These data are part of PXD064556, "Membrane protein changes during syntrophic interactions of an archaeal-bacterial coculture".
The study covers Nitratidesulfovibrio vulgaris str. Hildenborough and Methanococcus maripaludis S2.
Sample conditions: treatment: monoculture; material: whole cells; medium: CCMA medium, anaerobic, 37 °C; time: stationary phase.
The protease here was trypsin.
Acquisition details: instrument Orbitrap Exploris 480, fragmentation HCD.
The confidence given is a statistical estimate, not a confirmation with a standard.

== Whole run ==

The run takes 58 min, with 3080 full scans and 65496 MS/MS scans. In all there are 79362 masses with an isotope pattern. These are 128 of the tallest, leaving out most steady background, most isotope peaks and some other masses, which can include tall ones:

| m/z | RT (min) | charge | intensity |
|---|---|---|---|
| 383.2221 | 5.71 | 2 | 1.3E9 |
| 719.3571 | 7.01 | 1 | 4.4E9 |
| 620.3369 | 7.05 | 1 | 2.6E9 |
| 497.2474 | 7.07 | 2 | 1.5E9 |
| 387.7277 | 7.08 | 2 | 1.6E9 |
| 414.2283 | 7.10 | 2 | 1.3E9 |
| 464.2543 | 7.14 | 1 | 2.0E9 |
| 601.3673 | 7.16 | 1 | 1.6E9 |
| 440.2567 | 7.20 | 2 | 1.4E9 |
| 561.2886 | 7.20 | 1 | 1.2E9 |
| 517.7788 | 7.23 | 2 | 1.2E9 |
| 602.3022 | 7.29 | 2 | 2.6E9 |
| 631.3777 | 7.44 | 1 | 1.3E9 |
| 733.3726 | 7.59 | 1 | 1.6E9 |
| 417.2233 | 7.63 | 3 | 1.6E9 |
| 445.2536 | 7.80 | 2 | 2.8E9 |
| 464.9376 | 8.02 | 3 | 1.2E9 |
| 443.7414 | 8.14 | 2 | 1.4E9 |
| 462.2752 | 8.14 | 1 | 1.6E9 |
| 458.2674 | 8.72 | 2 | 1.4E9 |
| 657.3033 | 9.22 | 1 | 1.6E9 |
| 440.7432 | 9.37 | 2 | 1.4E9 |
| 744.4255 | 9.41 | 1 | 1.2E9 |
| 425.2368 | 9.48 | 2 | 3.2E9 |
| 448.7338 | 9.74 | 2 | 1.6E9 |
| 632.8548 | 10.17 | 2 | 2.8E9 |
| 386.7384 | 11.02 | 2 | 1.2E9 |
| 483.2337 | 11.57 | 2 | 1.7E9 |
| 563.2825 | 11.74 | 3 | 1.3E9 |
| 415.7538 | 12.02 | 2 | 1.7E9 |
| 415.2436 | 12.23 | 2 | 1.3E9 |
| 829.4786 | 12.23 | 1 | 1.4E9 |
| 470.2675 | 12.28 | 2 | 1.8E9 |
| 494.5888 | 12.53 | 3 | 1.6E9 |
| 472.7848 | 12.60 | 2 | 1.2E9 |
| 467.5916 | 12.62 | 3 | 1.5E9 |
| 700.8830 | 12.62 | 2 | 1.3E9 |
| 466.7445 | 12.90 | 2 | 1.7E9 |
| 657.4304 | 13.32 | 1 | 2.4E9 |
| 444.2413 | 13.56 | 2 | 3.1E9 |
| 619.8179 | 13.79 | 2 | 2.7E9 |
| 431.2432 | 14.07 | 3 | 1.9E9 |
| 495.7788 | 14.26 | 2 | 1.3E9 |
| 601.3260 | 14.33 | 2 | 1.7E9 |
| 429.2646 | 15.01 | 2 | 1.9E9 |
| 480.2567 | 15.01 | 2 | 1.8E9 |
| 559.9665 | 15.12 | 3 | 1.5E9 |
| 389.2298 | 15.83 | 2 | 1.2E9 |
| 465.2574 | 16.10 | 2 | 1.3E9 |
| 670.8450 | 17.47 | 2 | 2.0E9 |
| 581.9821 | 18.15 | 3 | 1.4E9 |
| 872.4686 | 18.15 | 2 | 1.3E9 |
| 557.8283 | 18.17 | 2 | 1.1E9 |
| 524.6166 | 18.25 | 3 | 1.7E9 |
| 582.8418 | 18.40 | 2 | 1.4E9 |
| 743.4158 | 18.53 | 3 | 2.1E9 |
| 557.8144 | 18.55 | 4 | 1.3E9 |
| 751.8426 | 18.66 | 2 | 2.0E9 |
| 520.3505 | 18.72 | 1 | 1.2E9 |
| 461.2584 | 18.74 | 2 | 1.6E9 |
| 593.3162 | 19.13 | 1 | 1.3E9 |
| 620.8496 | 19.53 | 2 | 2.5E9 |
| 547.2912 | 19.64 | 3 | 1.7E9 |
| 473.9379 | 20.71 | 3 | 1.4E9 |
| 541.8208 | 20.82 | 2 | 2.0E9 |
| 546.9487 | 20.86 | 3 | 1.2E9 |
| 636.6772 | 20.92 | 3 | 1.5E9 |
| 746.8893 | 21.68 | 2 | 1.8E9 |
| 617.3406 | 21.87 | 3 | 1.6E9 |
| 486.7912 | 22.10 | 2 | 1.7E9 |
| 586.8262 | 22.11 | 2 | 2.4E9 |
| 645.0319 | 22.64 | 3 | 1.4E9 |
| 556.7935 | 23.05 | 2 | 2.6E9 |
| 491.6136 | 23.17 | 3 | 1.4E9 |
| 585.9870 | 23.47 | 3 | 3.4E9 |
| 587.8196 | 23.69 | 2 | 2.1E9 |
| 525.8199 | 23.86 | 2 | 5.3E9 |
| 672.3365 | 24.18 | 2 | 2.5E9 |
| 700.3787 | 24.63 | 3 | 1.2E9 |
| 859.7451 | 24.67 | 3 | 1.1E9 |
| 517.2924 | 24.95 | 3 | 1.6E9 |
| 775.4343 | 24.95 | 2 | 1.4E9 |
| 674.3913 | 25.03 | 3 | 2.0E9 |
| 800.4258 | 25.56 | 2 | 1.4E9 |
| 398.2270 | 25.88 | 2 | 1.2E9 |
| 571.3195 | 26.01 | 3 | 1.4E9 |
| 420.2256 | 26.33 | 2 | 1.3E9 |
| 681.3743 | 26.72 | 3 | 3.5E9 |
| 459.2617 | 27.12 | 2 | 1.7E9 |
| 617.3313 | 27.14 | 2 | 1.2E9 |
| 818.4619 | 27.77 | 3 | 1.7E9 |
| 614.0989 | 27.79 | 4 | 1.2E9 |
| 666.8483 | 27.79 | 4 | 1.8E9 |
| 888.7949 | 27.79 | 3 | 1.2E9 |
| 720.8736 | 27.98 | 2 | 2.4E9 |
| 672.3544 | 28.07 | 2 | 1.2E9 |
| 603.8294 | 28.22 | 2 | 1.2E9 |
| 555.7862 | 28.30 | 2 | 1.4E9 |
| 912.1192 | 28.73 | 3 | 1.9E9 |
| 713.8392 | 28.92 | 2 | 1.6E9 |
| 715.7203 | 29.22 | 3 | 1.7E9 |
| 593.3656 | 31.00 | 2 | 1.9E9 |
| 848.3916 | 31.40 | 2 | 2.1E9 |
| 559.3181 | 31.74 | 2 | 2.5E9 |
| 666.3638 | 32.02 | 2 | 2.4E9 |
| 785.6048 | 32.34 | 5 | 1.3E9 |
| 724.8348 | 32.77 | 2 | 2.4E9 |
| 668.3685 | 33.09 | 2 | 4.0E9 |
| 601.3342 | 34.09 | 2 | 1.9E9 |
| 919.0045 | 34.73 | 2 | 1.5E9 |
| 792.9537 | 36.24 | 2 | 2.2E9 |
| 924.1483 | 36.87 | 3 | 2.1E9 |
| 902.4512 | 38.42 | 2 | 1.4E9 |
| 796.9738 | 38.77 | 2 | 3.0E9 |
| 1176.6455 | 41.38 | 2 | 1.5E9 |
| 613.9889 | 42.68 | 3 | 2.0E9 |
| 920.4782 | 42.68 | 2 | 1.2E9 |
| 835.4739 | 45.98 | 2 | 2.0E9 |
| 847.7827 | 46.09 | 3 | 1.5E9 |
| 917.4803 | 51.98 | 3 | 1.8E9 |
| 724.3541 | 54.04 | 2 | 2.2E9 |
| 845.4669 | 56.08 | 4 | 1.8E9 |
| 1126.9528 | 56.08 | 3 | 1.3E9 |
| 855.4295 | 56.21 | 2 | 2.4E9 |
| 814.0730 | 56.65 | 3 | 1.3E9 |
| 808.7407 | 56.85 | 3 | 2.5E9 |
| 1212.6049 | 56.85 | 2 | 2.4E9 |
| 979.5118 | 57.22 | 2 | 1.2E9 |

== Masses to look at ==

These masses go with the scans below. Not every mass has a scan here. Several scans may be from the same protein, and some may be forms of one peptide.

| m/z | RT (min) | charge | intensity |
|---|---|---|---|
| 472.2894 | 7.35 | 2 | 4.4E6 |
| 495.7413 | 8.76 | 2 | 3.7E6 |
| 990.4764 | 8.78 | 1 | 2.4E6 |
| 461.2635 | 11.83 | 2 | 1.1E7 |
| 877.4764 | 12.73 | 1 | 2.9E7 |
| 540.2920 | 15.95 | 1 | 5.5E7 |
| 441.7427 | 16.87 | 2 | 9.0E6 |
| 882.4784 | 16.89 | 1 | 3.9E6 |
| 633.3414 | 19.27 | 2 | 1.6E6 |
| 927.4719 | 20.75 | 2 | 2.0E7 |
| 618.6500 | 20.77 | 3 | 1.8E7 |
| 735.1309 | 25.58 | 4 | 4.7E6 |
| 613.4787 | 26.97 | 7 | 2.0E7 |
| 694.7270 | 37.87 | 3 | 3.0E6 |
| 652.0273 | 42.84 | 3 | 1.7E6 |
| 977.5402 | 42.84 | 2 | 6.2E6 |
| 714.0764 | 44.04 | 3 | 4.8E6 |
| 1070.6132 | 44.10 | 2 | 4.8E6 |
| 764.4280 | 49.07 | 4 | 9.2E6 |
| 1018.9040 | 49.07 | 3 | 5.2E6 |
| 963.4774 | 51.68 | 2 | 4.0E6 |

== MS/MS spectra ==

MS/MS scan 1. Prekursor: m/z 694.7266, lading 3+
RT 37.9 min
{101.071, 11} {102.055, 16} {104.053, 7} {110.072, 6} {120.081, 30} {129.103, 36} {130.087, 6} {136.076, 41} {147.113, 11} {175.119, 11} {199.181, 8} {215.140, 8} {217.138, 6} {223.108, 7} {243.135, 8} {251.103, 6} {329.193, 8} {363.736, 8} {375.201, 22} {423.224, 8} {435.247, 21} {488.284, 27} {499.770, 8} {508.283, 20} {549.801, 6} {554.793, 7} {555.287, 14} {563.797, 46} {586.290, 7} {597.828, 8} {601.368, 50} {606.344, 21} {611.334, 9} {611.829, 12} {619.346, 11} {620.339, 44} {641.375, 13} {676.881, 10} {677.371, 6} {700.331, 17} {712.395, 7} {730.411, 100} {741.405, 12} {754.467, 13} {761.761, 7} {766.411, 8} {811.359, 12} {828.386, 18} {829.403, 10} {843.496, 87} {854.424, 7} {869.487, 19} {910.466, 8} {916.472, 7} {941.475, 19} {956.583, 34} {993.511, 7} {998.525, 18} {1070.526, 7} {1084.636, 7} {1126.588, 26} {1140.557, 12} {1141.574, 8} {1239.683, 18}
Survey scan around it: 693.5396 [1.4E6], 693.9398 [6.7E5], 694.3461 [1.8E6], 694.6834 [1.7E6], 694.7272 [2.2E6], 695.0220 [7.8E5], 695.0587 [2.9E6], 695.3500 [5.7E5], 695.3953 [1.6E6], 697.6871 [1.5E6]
First choice: KRINEIDEQLIELIAER
Match confidence: 99%
Protein: Chorismate mutase (aroQ, Q6LZP6)
Matched peaks:
* 101.071 = Q immonium
* 102.055 = E immonium
* 175.119 = y1
* 215.140 = internal EI-28
* 243.135 = internal EI
* 375.201 = y3
* 435.247 = b7^2+
* 488.284 = y4
* 499.770 = b8^2+
* 554.793 = b9-18^2+
* 555.287 = b9-17^2+
* 563.797 = b9^2+
* 601.368 = y5
* 611.334 = b10-18^2+
* 611.829 = b10-17^2+
* 620.339 = b10^2+
* 641.375 = b5
* 676.881 = b11^2+
* 712.395 = y6-18
* 730.411 = y6
* 741.405 = b12^2+
* 754.467 = b6
* 843.496 = y7
* 869.487 = b7
* 956.583 = y8
* 998.525 = b8
* 1084.636 = y9
* 1126.588 = b9
* 1239.683 = b10
Probable co-eluting peptide: KVLDYFSGTELQNYFEK [z=3] - y1 147.113, y3 423.224, y4 586.290, b5 619.346, y5 700.331, b6 766.411, y6 828.386, b8 910.466, y7 941.475, b10 1140.557

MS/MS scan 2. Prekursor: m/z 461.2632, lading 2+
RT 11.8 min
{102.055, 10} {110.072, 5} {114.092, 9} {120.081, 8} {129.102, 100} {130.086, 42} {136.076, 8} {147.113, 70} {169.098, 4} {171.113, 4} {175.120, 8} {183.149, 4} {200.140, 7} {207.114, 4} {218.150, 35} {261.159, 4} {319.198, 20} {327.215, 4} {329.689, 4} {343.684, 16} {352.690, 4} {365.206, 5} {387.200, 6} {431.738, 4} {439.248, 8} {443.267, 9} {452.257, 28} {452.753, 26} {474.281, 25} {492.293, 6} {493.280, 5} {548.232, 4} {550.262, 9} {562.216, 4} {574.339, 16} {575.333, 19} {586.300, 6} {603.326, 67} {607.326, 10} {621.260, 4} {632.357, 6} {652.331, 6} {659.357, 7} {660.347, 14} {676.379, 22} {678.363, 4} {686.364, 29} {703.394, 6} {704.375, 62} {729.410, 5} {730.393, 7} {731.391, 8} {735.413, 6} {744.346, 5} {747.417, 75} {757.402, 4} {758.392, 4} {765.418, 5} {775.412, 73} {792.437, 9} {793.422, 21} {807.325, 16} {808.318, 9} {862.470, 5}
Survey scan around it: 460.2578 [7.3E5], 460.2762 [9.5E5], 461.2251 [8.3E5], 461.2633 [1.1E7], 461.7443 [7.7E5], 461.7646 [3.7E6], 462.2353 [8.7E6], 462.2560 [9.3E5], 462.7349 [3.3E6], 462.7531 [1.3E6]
First choice: RIGFETAK
Match confidence: 99%
Protein: N-(5'-phosphoribosyl)anthranilate isomerase (trpF, Q6LYI7)
Matched peaks:
* 102.055 = E immonium
* 120.081 = F immonium
* 129.102 = y1-18
* 130.086 = y1-17
* 147.113 = y1
* 171.113 = internal IG
* 200.140 = y2-18
* 218.150 = y2
* 319.198 = y3
* 327.215 = b3
* 343.684 = b6-18^2+
* 352.690 = b6^2+
* 452.257 = precursor-18^2+
* 452.753 = precursor-17^2+
* 474.281 = b4
* 575.333 = a5
* 586.300 = b5-17
* 603.326 = b5
* 652.331 = y6
* 676.379 = a6
* 686.364 = b6-18
* 704.375 = b6
* 747.417 = a7
* 757.402 = b7-18
* 758.392 = b7-17
* 765.418 = y7
* 775.412 = b7

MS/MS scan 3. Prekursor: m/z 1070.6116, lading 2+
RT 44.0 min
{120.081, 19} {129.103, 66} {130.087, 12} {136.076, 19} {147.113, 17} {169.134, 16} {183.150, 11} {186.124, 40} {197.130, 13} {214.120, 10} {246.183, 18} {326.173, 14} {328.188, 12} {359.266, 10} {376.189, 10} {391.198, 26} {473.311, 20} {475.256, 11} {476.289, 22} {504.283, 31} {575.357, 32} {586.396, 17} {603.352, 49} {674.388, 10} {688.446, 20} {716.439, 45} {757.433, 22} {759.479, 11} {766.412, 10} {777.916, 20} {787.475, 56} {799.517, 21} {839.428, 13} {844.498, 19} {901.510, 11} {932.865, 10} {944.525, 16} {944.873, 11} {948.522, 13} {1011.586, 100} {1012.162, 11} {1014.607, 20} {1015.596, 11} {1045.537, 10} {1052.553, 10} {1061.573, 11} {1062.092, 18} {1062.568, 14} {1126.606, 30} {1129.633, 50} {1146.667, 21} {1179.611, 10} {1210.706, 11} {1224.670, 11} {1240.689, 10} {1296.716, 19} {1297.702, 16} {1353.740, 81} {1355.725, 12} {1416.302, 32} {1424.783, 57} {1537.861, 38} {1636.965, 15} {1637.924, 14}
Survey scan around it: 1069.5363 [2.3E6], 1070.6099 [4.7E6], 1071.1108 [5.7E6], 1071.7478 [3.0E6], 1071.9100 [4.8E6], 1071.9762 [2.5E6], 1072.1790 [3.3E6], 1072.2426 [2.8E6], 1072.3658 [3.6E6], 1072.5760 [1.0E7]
First choice: KFDIVLAGGLDPDNVLNIVK
Match confidence: 99%
Protein: N-(5'-phosphoribosyl)anthranilate isomerase (trpF, Q6LYI7)
Matched peaks:
* 120.081 = F immonium
* 129.103 = y1-18
* 130.087 = y1-17
* 147.113 = y1
* 186.124 = internal NV-28
* 214.120 = internal NV
* 246.183 = y2
* 326.173 = internal LDP
* 328.188 = internal DIV
* 359.266 = y3
* 376.189 = internal FDI
* 391.198 = b3
* 473.311 = y4
* 475.256 = internal FDIV
* 476.289 = a4
* 504.283 = b4
* 575.357 = a5
* 586.396 = y5
* 603.352 = b5
* 688.446 = a6
* 716.439 = b6
* 759.479 = a7
* 777.916 = b15^2+
* 787.475 = b7
* 799.517 = y7
* 844.498 = b8
* 901.510 = b9
* 1011.586 = y9
* 1014.607 = b10
* 1062.092 = precursor-17^2+
* 1126.606 = y10
* 1129.633 = b11
* 1296.716 = y12
* 1353.740 = y13
* 1424.783 = y14
* 1537.861 = y15

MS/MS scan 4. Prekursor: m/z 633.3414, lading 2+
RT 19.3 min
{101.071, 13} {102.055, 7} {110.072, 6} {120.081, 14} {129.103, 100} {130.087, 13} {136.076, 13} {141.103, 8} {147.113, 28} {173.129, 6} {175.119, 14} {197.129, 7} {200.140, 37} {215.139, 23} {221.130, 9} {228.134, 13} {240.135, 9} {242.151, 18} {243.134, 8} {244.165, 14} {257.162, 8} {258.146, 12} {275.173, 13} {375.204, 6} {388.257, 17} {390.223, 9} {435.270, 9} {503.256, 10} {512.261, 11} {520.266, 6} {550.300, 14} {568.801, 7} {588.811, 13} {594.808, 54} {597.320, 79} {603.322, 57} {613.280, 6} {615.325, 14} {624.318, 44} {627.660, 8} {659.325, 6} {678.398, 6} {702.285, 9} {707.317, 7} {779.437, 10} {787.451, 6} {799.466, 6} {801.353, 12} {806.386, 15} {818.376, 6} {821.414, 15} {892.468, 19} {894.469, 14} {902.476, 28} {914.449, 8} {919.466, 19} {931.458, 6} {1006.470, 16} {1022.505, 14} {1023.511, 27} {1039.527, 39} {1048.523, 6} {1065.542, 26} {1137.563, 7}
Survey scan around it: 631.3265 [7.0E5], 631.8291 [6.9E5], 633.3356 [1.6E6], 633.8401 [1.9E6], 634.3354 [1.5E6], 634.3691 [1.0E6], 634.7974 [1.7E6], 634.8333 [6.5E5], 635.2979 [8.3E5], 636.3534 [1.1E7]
First choice: unidentified

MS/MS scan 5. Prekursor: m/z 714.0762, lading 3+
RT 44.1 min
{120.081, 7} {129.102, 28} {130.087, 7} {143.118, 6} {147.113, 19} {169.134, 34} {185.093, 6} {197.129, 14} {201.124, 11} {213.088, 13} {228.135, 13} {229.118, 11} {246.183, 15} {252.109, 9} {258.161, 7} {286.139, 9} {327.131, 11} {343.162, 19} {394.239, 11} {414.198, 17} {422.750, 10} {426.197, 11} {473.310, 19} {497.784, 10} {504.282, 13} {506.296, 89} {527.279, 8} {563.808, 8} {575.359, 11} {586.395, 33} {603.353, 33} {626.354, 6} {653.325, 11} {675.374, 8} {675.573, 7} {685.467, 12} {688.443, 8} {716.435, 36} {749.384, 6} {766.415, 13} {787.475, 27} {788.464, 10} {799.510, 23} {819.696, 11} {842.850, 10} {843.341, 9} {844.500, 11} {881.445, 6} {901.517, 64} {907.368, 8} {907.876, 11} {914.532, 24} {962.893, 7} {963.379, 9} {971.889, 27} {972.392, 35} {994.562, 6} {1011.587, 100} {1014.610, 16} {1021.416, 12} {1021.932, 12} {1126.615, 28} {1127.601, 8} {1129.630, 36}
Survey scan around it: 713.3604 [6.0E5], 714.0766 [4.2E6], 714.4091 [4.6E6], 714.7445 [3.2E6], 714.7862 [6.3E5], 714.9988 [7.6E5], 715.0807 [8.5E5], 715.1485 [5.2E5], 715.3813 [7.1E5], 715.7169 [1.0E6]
Same neutral mass as scan 3, at another charge and at about the same time. Recurring here: scan 3's b11, y1, y2, y4, y5, y7, y9 and y10.
First choice: KFDIVLAGGLDPDNVLNIVK
Match confidence: 99%
Protein: N-(5'-phosphoribosyl)anthranilate isomerase (trpF, Q6LYI7)
Matched peaks:
* 120.081 = F immonium
* 129.102 = y1-18
* 130.087 = y1-17
* 147.113 = y1
* 185.093 = internal DP-28
* 201.124 = internal DI-28
* 213.088 = internal DP
* 228.135 = internal LN
* 229.118 = internal DI
* 246.183 = y2
* 258.161 = b2-18
* 286.139 = internal GLD
* 327.131 = internal PDN
* 343.162 = internal GGLD
* 394.239 = b7^2+
* 422.750 = b8^2+
* 426.197 = internal PDNV
* 473.310 = y4
* 497.784 = y9-17^2+
* 504.282 = b4
* 506.296 = y9^2+
* 563.808 = y10^2+
* 575.359 = a5
* 586.395 = y5
* 603.353 = b5
* 653.325 = internal PDNVLN
* 685.467 = y6
* 688.443 = a6
* 716.435 = b6
* 787.475 = b7
* 799.510 = y7
* 844.500 = b8
* 901.517 = b9
* 914.532 = y8
* 994.562 = y9-17
* 1011.587 = y9
* 1014.610 = b10
* 1126.615 = y10
* 1129.630 = b11

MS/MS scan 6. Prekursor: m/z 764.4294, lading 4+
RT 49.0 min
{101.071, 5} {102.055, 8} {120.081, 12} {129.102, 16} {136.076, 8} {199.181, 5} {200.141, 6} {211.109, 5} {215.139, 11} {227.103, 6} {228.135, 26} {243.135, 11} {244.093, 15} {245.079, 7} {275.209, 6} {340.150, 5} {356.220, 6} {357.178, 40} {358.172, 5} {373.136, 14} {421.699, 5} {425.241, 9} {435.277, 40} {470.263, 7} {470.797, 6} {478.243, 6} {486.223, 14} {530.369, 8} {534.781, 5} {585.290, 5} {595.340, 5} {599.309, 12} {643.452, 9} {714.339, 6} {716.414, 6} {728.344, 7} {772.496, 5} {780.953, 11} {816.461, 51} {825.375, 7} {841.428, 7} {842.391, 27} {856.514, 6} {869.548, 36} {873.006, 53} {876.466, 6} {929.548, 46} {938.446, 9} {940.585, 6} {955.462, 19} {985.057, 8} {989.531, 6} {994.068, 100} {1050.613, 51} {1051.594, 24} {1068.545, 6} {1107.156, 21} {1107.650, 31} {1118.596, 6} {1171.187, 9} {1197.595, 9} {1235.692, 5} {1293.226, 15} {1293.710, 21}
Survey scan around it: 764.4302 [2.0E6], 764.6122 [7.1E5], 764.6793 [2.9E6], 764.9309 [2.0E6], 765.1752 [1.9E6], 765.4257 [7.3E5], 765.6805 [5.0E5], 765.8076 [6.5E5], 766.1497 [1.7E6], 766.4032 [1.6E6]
First choice: INEIDEQLIELIAERTSFAPEIAALKK
Match confidence: 99%
Protein: Chorismate mutase (aroQ, Q6LZP6)
Matched peaks:
* 101.071 = Q immonium
* 102.055 = E immonium
* 120.081 = F immonium
* 129.102 = y1-18
* 200.141 = a2
* 211.109 = b2-17
* 215.139 = internal EI-28
* 227.103 = internal PE
* 228.135 = b2
* 243.135 = internal EI
* 244.093 = internal NE
* 245.079 = internal DE
* 275.209 = y2
* 340.150 = b3-17
* 356.220 = internal LIE
* 357.178 = b3
* 373.136 = internal DEQ
* 435.277 = y8^2+
* 470.263 = b4
* 470.797 = y9^2+
* 486.223 = internal IDEQ
* 530.369 = y5
* 585.290 = b5
* 643.452 = y6
* 714.339 = b6
* 716.414 = y13^2+
* 772.496 = y7
* 780.953 = y14^2+
* 816.461 = y15^2+
* 825.375 = b7-17
* 842.391 = b7
* 869.548 = y8
* 873.006 = y16^2+
* 929.548 = y17^2+
* 938.446 = b8-17
* 940.585 = y9
* 985.057 = y18-18^2+
* 994.068 = y18^2+
* 1050.613 = y19^2+
* 1107.156 = y20^2+
* 1107.650 = y20^2+ M+1
* 1171.187 = y21^2+
* 1197.595 = b10
* 1235.692 = y22^2+
* 1293.226 = y23^2+

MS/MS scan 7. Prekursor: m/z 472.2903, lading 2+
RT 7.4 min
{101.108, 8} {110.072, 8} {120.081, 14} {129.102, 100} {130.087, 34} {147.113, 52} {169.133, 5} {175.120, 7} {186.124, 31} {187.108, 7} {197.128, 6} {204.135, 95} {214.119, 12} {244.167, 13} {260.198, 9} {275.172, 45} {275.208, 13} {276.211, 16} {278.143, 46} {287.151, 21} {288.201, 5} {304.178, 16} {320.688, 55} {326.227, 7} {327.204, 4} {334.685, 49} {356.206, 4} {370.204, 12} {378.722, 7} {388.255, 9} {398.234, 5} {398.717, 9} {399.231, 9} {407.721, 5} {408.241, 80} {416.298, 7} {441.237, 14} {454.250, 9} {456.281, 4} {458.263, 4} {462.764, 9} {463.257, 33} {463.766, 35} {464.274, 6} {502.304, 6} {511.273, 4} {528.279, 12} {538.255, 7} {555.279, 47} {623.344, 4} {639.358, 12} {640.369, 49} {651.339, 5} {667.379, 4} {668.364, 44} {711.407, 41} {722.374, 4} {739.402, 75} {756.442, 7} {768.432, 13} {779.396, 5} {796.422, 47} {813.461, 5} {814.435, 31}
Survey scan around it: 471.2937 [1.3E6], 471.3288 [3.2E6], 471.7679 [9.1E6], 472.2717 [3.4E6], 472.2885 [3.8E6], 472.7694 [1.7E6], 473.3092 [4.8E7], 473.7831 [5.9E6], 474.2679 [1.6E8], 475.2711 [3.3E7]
First choice: RLEEIRK
Match confidence: 70%
Protein: Chorismate mutase (aroQ, Q6LZP6), if the peptide is right
Matched peaks:
* 101.108 = K immonium
* 129.102 = y1-18
* 130.087 = y1-17
* 147.113 = y1
* 399.231 = b3
* 416.298 = y3
* 463.766 = precursor-17^2+
* 528.279 = b4
* 623.344 = b5-18
Probable co-eluting peptide: FRHNLAGK [z=2] - y2 204.135, y3 275.172, b2 304.178, y4 388.255, b3 441.237, b4 555.279, y6 639.358, b5 668.364, b6 739.402, b7 796.422

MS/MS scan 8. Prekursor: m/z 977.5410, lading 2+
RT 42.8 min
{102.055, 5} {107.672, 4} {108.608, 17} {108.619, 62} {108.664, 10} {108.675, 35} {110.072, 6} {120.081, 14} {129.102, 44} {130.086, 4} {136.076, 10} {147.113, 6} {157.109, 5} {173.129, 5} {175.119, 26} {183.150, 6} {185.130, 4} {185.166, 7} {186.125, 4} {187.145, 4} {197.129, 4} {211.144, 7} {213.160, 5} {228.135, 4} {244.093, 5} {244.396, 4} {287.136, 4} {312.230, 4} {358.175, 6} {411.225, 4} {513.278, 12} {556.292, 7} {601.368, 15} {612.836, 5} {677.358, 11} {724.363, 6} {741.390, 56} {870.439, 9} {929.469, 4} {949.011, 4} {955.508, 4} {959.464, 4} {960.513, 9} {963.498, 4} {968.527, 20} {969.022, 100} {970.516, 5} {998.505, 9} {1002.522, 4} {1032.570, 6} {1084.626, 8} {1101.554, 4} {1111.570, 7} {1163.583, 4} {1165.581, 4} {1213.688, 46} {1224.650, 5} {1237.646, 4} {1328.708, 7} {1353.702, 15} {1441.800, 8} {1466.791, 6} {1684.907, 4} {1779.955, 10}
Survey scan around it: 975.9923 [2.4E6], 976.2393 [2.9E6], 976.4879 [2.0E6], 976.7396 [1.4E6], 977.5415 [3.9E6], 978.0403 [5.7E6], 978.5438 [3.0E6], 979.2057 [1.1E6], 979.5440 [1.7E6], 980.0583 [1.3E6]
Relative to scan 1, this peptide measures about 128.09 Da lighter. The peaks in common include scan 1's y1, y5 and y9. Moved by the same mass: scan 1's b5 to 513.278 (b4 here), b7 to 741.390 (b6 here), b8 to 870.439 (b7 here), b9 to 998.505 (b8 here), b10 to 1111.570 (b9 here).
First choice: RINEIDEQLIELIAER
Match confidence: 99%
Protein: Chorismate mutase (aroQ, Q6LZP6)
Matched peaks:
* 102.055 = E immonium
* 157.109 = y1-18
* 175.119 = y1
* 185.130 = internal IA
* 228.135 = internal IN
* 244.093 = internal NE
* 287.136 = y2-17
* 358.175 = y3-17
* 513.278 = b4
* 556.292 = b9^2+
* 601.368 = y5
* 612.836 = b10^2+
* 677.358 = b11^2+
* 724.363 = b6-17
* 741.390 = b6
* 870.439 = b7
* 968.527 = precursor-18^2+
* 969.022 = precursor-17^2+
* 998.505 = b8
* 1084.626 = y9
* 1111.570 = b9
* 1213.688 = y10
* 1224.650 = b10
* 1328.708 = y11
* 1353.702 = b11
* 1441.800 = y12
* 1466.791 = b12
* 1684.907 = y14
* 1779.955 = b15

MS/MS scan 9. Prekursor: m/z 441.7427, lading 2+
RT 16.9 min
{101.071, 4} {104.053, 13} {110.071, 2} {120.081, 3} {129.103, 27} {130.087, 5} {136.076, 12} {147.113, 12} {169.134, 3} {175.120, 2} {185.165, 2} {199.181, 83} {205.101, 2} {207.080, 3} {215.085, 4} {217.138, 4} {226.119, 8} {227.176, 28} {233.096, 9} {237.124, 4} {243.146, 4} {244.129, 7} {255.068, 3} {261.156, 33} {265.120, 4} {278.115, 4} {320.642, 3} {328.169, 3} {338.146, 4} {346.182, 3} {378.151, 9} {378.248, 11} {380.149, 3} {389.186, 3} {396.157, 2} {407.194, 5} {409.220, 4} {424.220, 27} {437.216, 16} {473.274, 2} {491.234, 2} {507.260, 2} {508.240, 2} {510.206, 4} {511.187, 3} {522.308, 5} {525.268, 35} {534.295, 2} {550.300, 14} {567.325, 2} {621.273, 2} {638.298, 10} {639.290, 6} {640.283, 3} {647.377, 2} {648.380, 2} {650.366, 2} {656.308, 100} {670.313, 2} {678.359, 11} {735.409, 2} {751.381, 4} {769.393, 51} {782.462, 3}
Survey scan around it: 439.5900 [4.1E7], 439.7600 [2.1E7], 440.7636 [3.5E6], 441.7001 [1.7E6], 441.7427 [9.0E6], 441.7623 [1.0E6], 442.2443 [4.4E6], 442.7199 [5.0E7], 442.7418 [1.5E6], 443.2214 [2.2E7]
First choice: ILMTYNK
Match confidence: 99%
Protein: Chorismate mutase (aroQ, Q6LZP6)
Matched peaks:
* 104.053 = M immonium
* 129.103 = y1-18
* 130.087 = y1-17
* 136.076 = Y immonium
* 147.113 = y1
* 199.181 = a2
* 205.101 = internal MT-28
* 215.085 = internal MT-18
* 227.176 = b2
* 233.096 = internal MT
* 237.124 = internal TY-28
* 243.146 = y2-18
* 244.129 = y2-17
* 261.156 = y2
* 265.120 = internal TY
* 278.115 = internal YN
* 328.169 = internal LMT-18
* 346.182 = internal LMT
* 378.151 = internal MTY-18
* 396.157 = internal MTY
* 407.194 = y3-17
* 424.220 = y3
* 507.260 = y4-18
* 508.240 = y4-17
* 510.206 = internal MTYN
* 525.268 = y4
* 638.298 = y5-18
* 656.308 = y5
* 751.381 = y6-18
* 769.393 = y6

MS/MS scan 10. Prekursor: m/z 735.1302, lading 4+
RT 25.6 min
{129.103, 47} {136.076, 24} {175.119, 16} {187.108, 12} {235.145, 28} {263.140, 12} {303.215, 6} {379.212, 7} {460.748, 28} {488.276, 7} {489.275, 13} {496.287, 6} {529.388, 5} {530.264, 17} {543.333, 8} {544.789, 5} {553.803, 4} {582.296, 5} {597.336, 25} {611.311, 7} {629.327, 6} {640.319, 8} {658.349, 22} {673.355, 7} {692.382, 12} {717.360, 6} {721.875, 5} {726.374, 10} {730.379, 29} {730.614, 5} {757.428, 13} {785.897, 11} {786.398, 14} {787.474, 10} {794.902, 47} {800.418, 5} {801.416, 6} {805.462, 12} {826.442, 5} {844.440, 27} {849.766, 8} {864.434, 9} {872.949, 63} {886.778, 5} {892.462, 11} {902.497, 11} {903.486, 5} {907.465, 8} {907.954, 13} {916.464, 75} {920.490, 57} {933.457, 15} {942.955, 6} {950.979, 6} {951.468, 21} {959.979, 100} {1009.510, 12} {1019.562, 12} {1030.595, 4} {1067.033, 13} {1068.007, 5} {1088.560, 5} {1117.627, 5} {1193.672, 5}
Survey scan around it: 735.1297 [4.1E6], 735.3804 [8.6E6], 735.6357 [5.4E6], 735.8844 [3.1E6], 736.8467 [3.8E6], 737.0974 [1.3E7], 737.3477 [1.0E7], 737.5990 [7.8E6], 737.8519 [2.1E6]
First choice: YVKPFGIDVSSGVENNNSKDEELIKR
Match confidence: 99%
Protein: N-(5'-phosphoribosyl)anthranilate isomerase (trpF, Q6LYI7)
Matched peaks:
* 136.076 = Y immonium
* 175.119 = y1
* 187.108 = internal VS
* 235.145 = a2
* 263.140 = b2
* 303.215 = y2
* 460.748 = b8^2+
* 529.388 = y4
* 530.264 = y13^3+
* 544.789 = b10-18^2+
* 553.803 = b10^2+
* 582.296 = y15^3+
* 611.311 = y16^3+
* 629.327 = internal PFGIDV
* 640.319 = y17^3+
* 673.355 = y11^2+
* 692.382 = b6
* 721.875 = y12-17^2+
* 730.379 = y12^2+
* 785.897 = y13-18^2+
* 786.398 = y13-17^2+
* 787.474 = y6
* 794.902 = y13^2+
* 805.462 = b7
* 844.440 = y14^2+
* 849.766 = y23^3+
* 864.434 = y15-17^2+
* 872.949 = y15^2+
* 892.462 = y24^3+
* 902.497 = y7
* 907.465 = y16-18^2+
* 907.954 = y16-17^2+
* 916.464 = y16^2+
* 920.490 = b8
* 950.979 = y17-18^2+
* 951.468 = y17-17^2+
* 959.979 = y17^2+
* 1009.510 = y18^2+
* 1019.562 = b9
* 1030.595 = y8
* 1067.033 = y19^2+
* 1117.627 = y9

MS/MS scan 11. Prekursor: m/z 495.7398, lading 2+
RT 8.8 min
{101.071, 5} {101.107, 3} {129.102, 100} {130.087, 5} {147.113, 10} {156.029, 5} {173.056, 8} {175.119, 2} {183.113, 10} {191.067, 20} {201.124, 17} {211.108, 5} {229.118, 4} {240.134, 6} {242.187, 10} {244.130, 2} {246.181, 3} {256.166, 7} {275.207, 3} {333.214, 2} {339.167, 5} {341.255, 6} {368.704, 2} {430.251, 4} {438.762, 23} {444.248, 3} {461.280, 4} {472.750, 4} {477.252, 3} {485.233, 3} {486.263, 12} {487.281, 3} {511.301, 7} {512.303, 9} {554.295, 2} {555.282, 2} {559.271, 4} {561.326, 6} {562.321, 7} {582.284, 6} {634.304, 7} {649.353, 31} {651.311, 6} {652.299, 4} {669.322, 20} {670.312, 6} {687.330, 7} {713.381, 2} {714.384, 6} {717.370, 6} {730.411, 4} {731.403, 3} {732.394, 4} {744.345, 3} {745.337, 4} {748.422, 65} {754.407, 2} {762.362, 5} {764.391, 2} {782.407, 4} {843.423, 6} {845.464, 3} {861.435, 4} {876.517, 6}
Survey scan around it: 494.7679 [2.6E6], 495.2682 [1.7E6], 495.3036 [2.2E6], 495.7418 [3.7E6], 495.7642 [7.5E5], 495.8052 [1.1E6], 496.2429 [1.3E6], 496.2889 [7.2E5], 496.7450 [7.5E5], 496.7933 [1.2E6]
First choice: EVQKDSIDG
Match confidence: 99%
Protein: Chorismate mutase (aroQ, Q6LZP6)
Matched peaks:
* 101.071 = Q immonium
* 101.107 = K immonium
* 173.056 = y2-18
* 191.067 = y2
* 201.124 = a2
* 211.108 = b2-18
* 229.118 = b2
* 339.167 = b3-18
* 444.248 = internal KDSI
* 582.284 = b5-18
* 634.304 = y6
* 669.322 = b6-18
* 687.330 = b6
* 744.345 = y7-18
* 745.337 = y7-17
* 762.362 = y7
* 782.407 = b7-18
* 843.423 = y8-18
* 861.435 = y8
Probable co-eluting peptide: IKVSTGASVK [z=2] - y1 147.113, b2 242.187, y2 246.181, y3 333.214, b3 341.255, y6 562.321, y7 649.353, y8 748.422, y9 876.517

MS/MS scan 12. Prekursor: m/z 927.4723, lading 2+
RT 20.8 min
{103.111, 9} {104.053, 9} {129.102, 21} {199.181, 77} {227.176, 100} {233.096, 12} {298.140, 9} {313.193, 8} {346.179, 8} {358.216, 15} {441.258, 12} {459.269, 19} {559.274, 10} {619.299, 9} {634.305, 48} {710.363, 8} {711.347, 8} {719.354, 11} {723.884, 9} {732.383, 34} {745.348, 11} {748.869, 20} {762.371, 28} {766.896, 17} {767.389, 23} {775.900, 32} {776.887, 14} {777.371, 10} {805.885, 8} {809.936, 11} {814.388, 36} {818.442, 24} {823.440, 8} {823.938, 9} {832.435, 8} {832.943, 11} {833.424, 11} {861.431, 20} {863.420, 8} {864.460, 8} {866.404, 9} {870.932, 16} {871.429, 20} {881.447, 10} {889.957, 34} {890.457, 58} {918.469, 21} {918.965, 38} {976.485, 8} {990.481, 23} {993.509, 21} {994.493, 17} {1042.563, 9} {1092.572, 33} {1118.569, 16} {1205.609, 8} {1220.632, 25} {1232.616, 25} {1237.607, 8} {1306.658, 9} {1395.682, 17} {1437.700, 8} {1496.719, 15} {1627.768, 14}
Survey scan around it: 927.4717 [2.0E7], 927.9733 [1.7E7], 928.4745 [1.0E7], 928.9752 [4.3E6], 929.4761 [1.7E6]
Against scan 11, this peptide measures about 863.47 Da heavier. The peaks in common include scan 11's y6, y7 and y8. Shifted by that mass: scan 11's b2 to 1092.572 (b9 here).
First choice: ILMTYNKEVQKDSIDG
Match confidence: 99%
Protein: Chorismate mutase (aroQ, Q6LZP6)
Matched peaks:
* 104.053 = M immonium
* 199.181 = a2
* 227.176 = b2
* 233.096 = internal MT
* 346.179 = internal LMT
* 358.216 = b3
* 441.258 = b4-18
* 459.269 = b4
* 634.305 = y6
* 719.354 = b6-17
* 732.383 = b12^2+
* 745.348 = y7-17
* 748.869 = y13^2+
* 762.371 = y7
* 766.896 = b13-18^2+
* 767.389 = b13-17^2+
* 775.900 = b13^2+
* 805.885 = y14-17^2+
* 814.388 = y14^2+
* 823.440 = b14-18^2+
* 823.938 = b14-17^2+
* 832.435 = b14^2+
* 832.943 = b14^2+ M+1
* 861.431 = y8
* 864.460 = b7
* 870.932 = y15^2+
* 871.429 = y15^2+ M+1
* 881.447 = b15-17^2+
* 889.957 = b15^2+
* 890.457 = b15^2+ M+1
* 918.469 = precursor-18^2+
* 918.965 = precursor-17^2+
* 976.485 = b8-17
* 990.481 = y9
* 993.509 = b8
* 1092.572 = b9
* 1118.569 = y10
* 1220.632 = b10
* 1232.616 = y11
* 1395.682 = y12
* 1496.719 = y13
* 1627.768 = y14

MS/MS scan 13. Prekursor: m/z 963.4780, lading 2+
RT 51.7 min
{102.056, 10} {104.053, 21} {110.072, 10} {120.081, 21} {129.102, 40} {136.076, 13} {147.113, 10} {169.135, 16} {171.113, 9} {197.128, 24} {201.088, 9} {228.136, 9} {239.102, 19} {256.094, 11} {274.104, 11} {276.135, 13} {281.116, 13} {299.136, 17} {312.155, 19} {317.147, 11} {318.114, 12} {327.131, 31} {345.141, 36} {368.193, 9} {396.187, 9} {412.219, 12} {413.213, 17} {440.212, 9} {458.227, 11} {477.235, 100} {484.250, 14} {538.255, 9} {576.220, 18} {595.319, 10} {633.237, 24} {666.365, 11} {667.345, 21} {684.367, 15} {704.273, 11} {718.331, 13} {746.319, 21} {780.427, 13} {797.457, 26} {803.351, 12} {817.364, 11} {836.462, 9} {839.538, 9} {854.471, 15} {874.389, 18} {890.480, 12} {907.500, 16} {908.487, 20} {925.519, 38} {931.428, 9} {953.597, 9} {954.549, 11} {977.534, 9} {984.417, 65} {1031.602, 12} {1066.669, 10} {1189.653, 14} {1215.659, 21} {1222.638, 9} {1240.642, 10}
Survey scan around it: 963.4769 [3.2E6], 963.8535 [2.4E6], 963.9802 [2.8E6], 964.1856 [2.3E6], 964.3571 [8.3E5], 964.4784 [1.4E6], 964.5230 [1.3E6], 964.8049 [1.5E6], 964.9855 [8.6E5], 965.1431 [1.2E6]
First choice: not identified

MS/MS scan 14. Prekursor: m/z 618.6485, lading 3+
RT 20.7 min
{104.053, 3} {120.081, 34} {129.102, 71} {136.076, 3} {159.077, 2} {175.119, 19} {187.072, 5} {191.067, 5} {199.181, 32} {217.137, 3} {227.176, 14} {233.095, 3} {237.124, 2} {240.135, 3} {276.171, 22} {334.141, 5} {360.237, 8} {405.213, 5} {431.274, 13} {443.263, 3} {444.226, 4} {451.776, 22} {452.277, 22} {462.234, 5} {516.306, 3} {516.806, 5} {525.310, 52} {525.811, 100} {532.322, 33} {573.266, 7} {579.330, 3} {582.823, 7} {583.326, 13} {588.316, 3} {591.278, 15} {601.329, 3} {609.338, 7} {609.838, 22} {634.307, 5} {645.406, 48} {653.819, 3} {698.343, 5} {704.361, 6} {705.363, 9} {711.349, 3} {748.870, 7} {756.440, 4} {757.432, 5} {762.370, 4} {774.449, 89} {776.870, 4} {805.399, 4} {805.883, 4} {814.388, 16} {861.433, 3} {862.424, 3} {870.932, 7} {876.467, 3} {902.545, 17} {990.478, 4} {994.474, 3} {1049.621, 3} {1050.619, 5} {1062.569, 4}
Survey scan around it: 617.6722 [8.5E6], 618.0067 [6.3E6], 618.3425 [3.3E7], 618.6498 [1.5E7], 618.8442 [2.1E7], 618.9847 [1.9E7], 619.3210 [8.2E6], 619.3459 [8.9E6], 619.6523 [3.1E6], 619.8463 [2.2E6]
Same neutral mass as scan 12, in a different charge state and at about the same time. Recurring here: scan 12's b2, y6, y7, y8, y9, y13^2+, y14^2+ and y15^2+.
First choice: ILMTYNKEVQKDSIDG
Match confidence: 90%
Protein: Chorismate mutase (aroQ, Q6LZP6)
Matched peaks:
* 104.053 = M immonium
* 136.076 = Y immonium
* 191.067 = y2
* 199.181 = a2
* 227.176 = b2
* 634.307 = y6
* 698.343 = y12^2+
* 748.870 = y13^2+
* 762.370 = y7
* 805.883 = y14-17^2+
* 814.388 = y14^2+
* 861.433 = y8
* 862.424 = y15-17^2+
* 870.932 = y15^2+
* 990.478 = y9

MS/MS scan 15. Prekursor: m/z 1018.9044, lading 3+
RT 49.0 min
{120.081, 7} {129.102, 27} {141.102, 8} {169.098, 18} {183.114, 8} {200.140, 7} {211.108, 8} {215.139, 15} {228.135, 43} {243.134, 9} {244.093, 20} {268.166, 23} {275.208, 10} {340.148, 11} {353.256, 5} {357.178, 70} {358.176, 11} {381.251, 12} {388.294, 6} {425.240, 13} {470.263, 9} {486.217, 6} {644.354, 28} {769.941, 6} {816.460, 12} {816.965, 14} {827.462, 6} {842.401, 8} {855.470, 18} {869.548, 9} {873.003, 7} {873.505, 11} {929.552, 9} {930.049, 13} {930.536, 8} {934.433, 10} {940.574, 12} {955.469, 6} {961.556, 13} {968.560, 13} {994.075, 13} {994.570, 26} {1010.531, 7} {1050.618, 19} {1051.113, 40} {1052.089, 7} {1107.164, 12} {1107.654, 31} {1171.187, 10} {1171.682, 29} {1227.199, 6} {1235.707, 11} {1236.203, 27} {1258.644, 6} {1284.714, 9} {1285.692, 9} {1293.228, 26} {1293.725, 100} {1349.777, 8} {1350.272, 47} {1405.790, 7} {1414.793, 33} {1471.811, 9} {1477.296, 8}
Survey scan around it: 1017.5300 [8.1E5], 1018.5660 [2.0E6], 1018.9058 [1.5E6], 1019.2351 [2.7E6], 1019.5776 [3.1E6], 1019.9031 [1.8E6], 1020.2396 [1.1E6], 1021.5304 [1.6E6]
The same neutral mass as scan 6, in a different charge state and at about the same time. Shared peaks include scan 6's y16^2+, y17^2+, y18^2+, y19^2+, y20^2+, y21^2+, y22^2+ and y23^2+.
First choice: INEIDEQLIELIAERTSFAPEIAALKK
Match confidence: 99%
Protein: Chorismate mutase (aroQ, Q6LZP6)
Matched peaks:
* 120.081 = F immonium
* 129.102 = y1-18
* 200.140 = a2
* 211.108 = b2-17
* 228.135 = b2
* 275.208 = y2
* 340.148 = b3-17
* 357.178 = b3
* 388.294 = y3
* 470.263 = b4
* 816.460 = y15^2+
* 816.965 = y15^2+ M+1
* 842.401 = b7
* 869.548 = y8
* 873.003 = y16^2+
* 873.505 = y16^2+ M+1
* 929.552 = y17^2+
* 930.049 = y17^2+ M+1
* 940.574 = y9
* 955.469 = b8
* 994.075 = y18^2+
* 994.570 = y18^2+ M+1
* 1050.618 = y19^2+
* 1051.113 = y19^2+ M+1
* 1107.164 = y20^2+
* 1171.187 = y21^2+
* 1227.199 = y22-17^2+
* 1235.707 = y22^2+
* 1236.203 = y22^2+ M+1
* 1284.714 = y23-17^2+
* 1293.228 = y23^2+
* 1349.777 = y24^2+
* 1405.790 = y25-17^2+
* 1414.793 = y13-17

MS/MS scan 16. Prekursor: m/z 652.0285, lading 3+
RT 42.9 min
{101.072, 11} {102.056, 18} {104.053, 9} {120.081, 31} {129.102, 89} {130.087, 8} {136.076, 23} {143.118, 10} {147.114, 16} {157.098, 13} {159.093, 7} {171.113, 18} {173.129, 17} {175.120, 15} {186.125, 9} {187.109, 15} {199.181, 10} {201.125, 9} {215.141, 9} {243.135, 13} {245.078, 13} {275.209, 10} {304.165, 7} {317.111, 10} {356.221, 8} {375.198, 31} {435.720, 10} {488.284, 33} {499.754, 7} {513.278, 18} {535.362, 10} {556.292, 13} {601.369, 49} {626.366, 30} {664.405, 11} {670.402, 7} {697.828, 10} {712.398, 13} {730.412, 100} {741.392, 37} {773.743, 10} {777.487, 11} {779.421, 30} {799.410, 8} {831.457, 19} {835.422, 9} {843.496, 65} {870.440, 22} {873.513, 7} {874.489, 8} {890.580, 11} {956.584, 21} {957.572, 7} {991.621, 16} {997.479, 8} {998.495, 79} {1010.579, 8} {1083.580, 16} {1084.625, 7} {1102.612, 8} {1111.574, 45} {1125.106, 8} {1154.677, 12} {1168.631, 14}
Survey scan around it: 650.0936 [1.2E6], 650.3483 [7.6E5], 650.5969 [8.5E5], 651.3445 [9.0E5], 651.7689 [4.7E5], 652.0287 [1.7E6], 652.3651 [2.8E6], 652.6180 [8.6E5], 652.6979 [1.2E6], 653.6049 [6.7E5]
Same neutral mass as scan 8, in a different charge state and at about the same time. The peaks in common include that scan's b6, b7, b8, b9, b9^2+, y1, y5 and y9.
First choice: RINEIDEQLIELIAER
Match confidence: 99%
Protein: Chorismate mutase (aroQ, Q6LZP6)
Matched peaks:
* 101.072 = Q immonium
* 102.056 = E immonium
* 175.120 = y1
* 215.141 = internal EI-28
* 243.135 = internal EI
* 245.078 = internal DE
* 304.165 = y2
* 356.221 = internal LIE
* 375.198 = y3
* 435.720 = b7^2+
* 488.284 = y4
* 499.754 = b8^2+
* 513.278 = b4
* 556.292 = b9^2+
* 601.369 = y5
* 626.366 = b5
* 712.398 = y6-18
* 730.412 = y6
* 741.392 = b6
* 843.496 = y7
* 870.440 = b7
* 956.584 = y8
* 998.495 = b8
* 1083.580 = a9
* 1084.625 = y9
* 1111.574 = b9

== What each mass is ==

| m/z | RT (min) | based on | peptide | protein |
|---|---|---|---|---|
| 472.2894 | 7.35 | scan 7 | RLEEIRK (uncertain) | aroQ, if the peptide is right |
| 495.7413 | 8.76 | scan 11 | EVQKDSIDG | aroQ |
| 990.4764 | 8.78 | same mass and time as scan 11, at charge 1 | EVQKDSIDG | aroQ |
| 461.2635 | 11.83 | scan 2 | RIGFETAK | trpF |
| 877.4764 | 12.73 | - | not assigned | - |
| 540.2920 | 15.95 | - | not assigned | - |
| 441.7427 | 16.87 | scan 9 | ILMTYNK | aroQ |
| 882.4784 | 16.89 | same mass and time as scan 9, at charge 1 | ILMTYNK | aroQ |
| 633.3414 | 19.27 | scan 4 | not assigned | - |
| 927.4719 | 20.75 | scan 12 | ILMTYNKEVQKDSIDG | aroQ |
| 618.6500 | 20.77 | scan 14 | ILMTYNKEVQKDSIDG | aroQ |
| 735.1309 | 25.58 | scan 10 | YVKPFGIDVSSGVENNNSKDEELIKR | trpF |
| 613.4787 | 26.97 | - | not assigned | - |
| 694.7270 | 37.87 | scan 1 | KRINEIDEQLIELIAER | aroQ |
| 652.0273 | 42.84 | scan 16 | RINEIDEQLIELIAER | aroQ |
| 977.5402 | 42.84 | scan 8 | RINEIDEQLIELIAER | aroQ |
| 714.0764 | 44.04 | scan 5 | KFDIVLAGGLDPDNVLNIVK | trpF |
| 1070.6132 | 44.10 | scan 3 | KFDIVLAGGLDPDNVLNIVK | trpF |
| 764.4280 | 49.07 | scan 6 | INEIDEQLIELIAERTSFAPEIAALKK | aroQ |
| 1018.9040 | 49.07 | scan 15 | INEIDEQLIELIAERTSFAPEIAALKK | aroQ |
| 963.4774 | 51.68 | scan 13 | not assigned | - |

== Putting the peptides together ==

- Scans 1, 6, 8, 9, 11, 12, 14, 15 and 16: 6 peptides of Chorismate mutase (aroQ, Q6LZP6). These scans cover residues 14-42 and 81-96 of its 96 residues. Scan 7 may belong here too.
- Scans 2, 3, 5 and 10: 3 peptides of N-(5'-phosphoribosyl)anthranilate isomerase (trpF, Q6LYI7). These scans cover residues 35-42 and 153-198 of its 211 residues.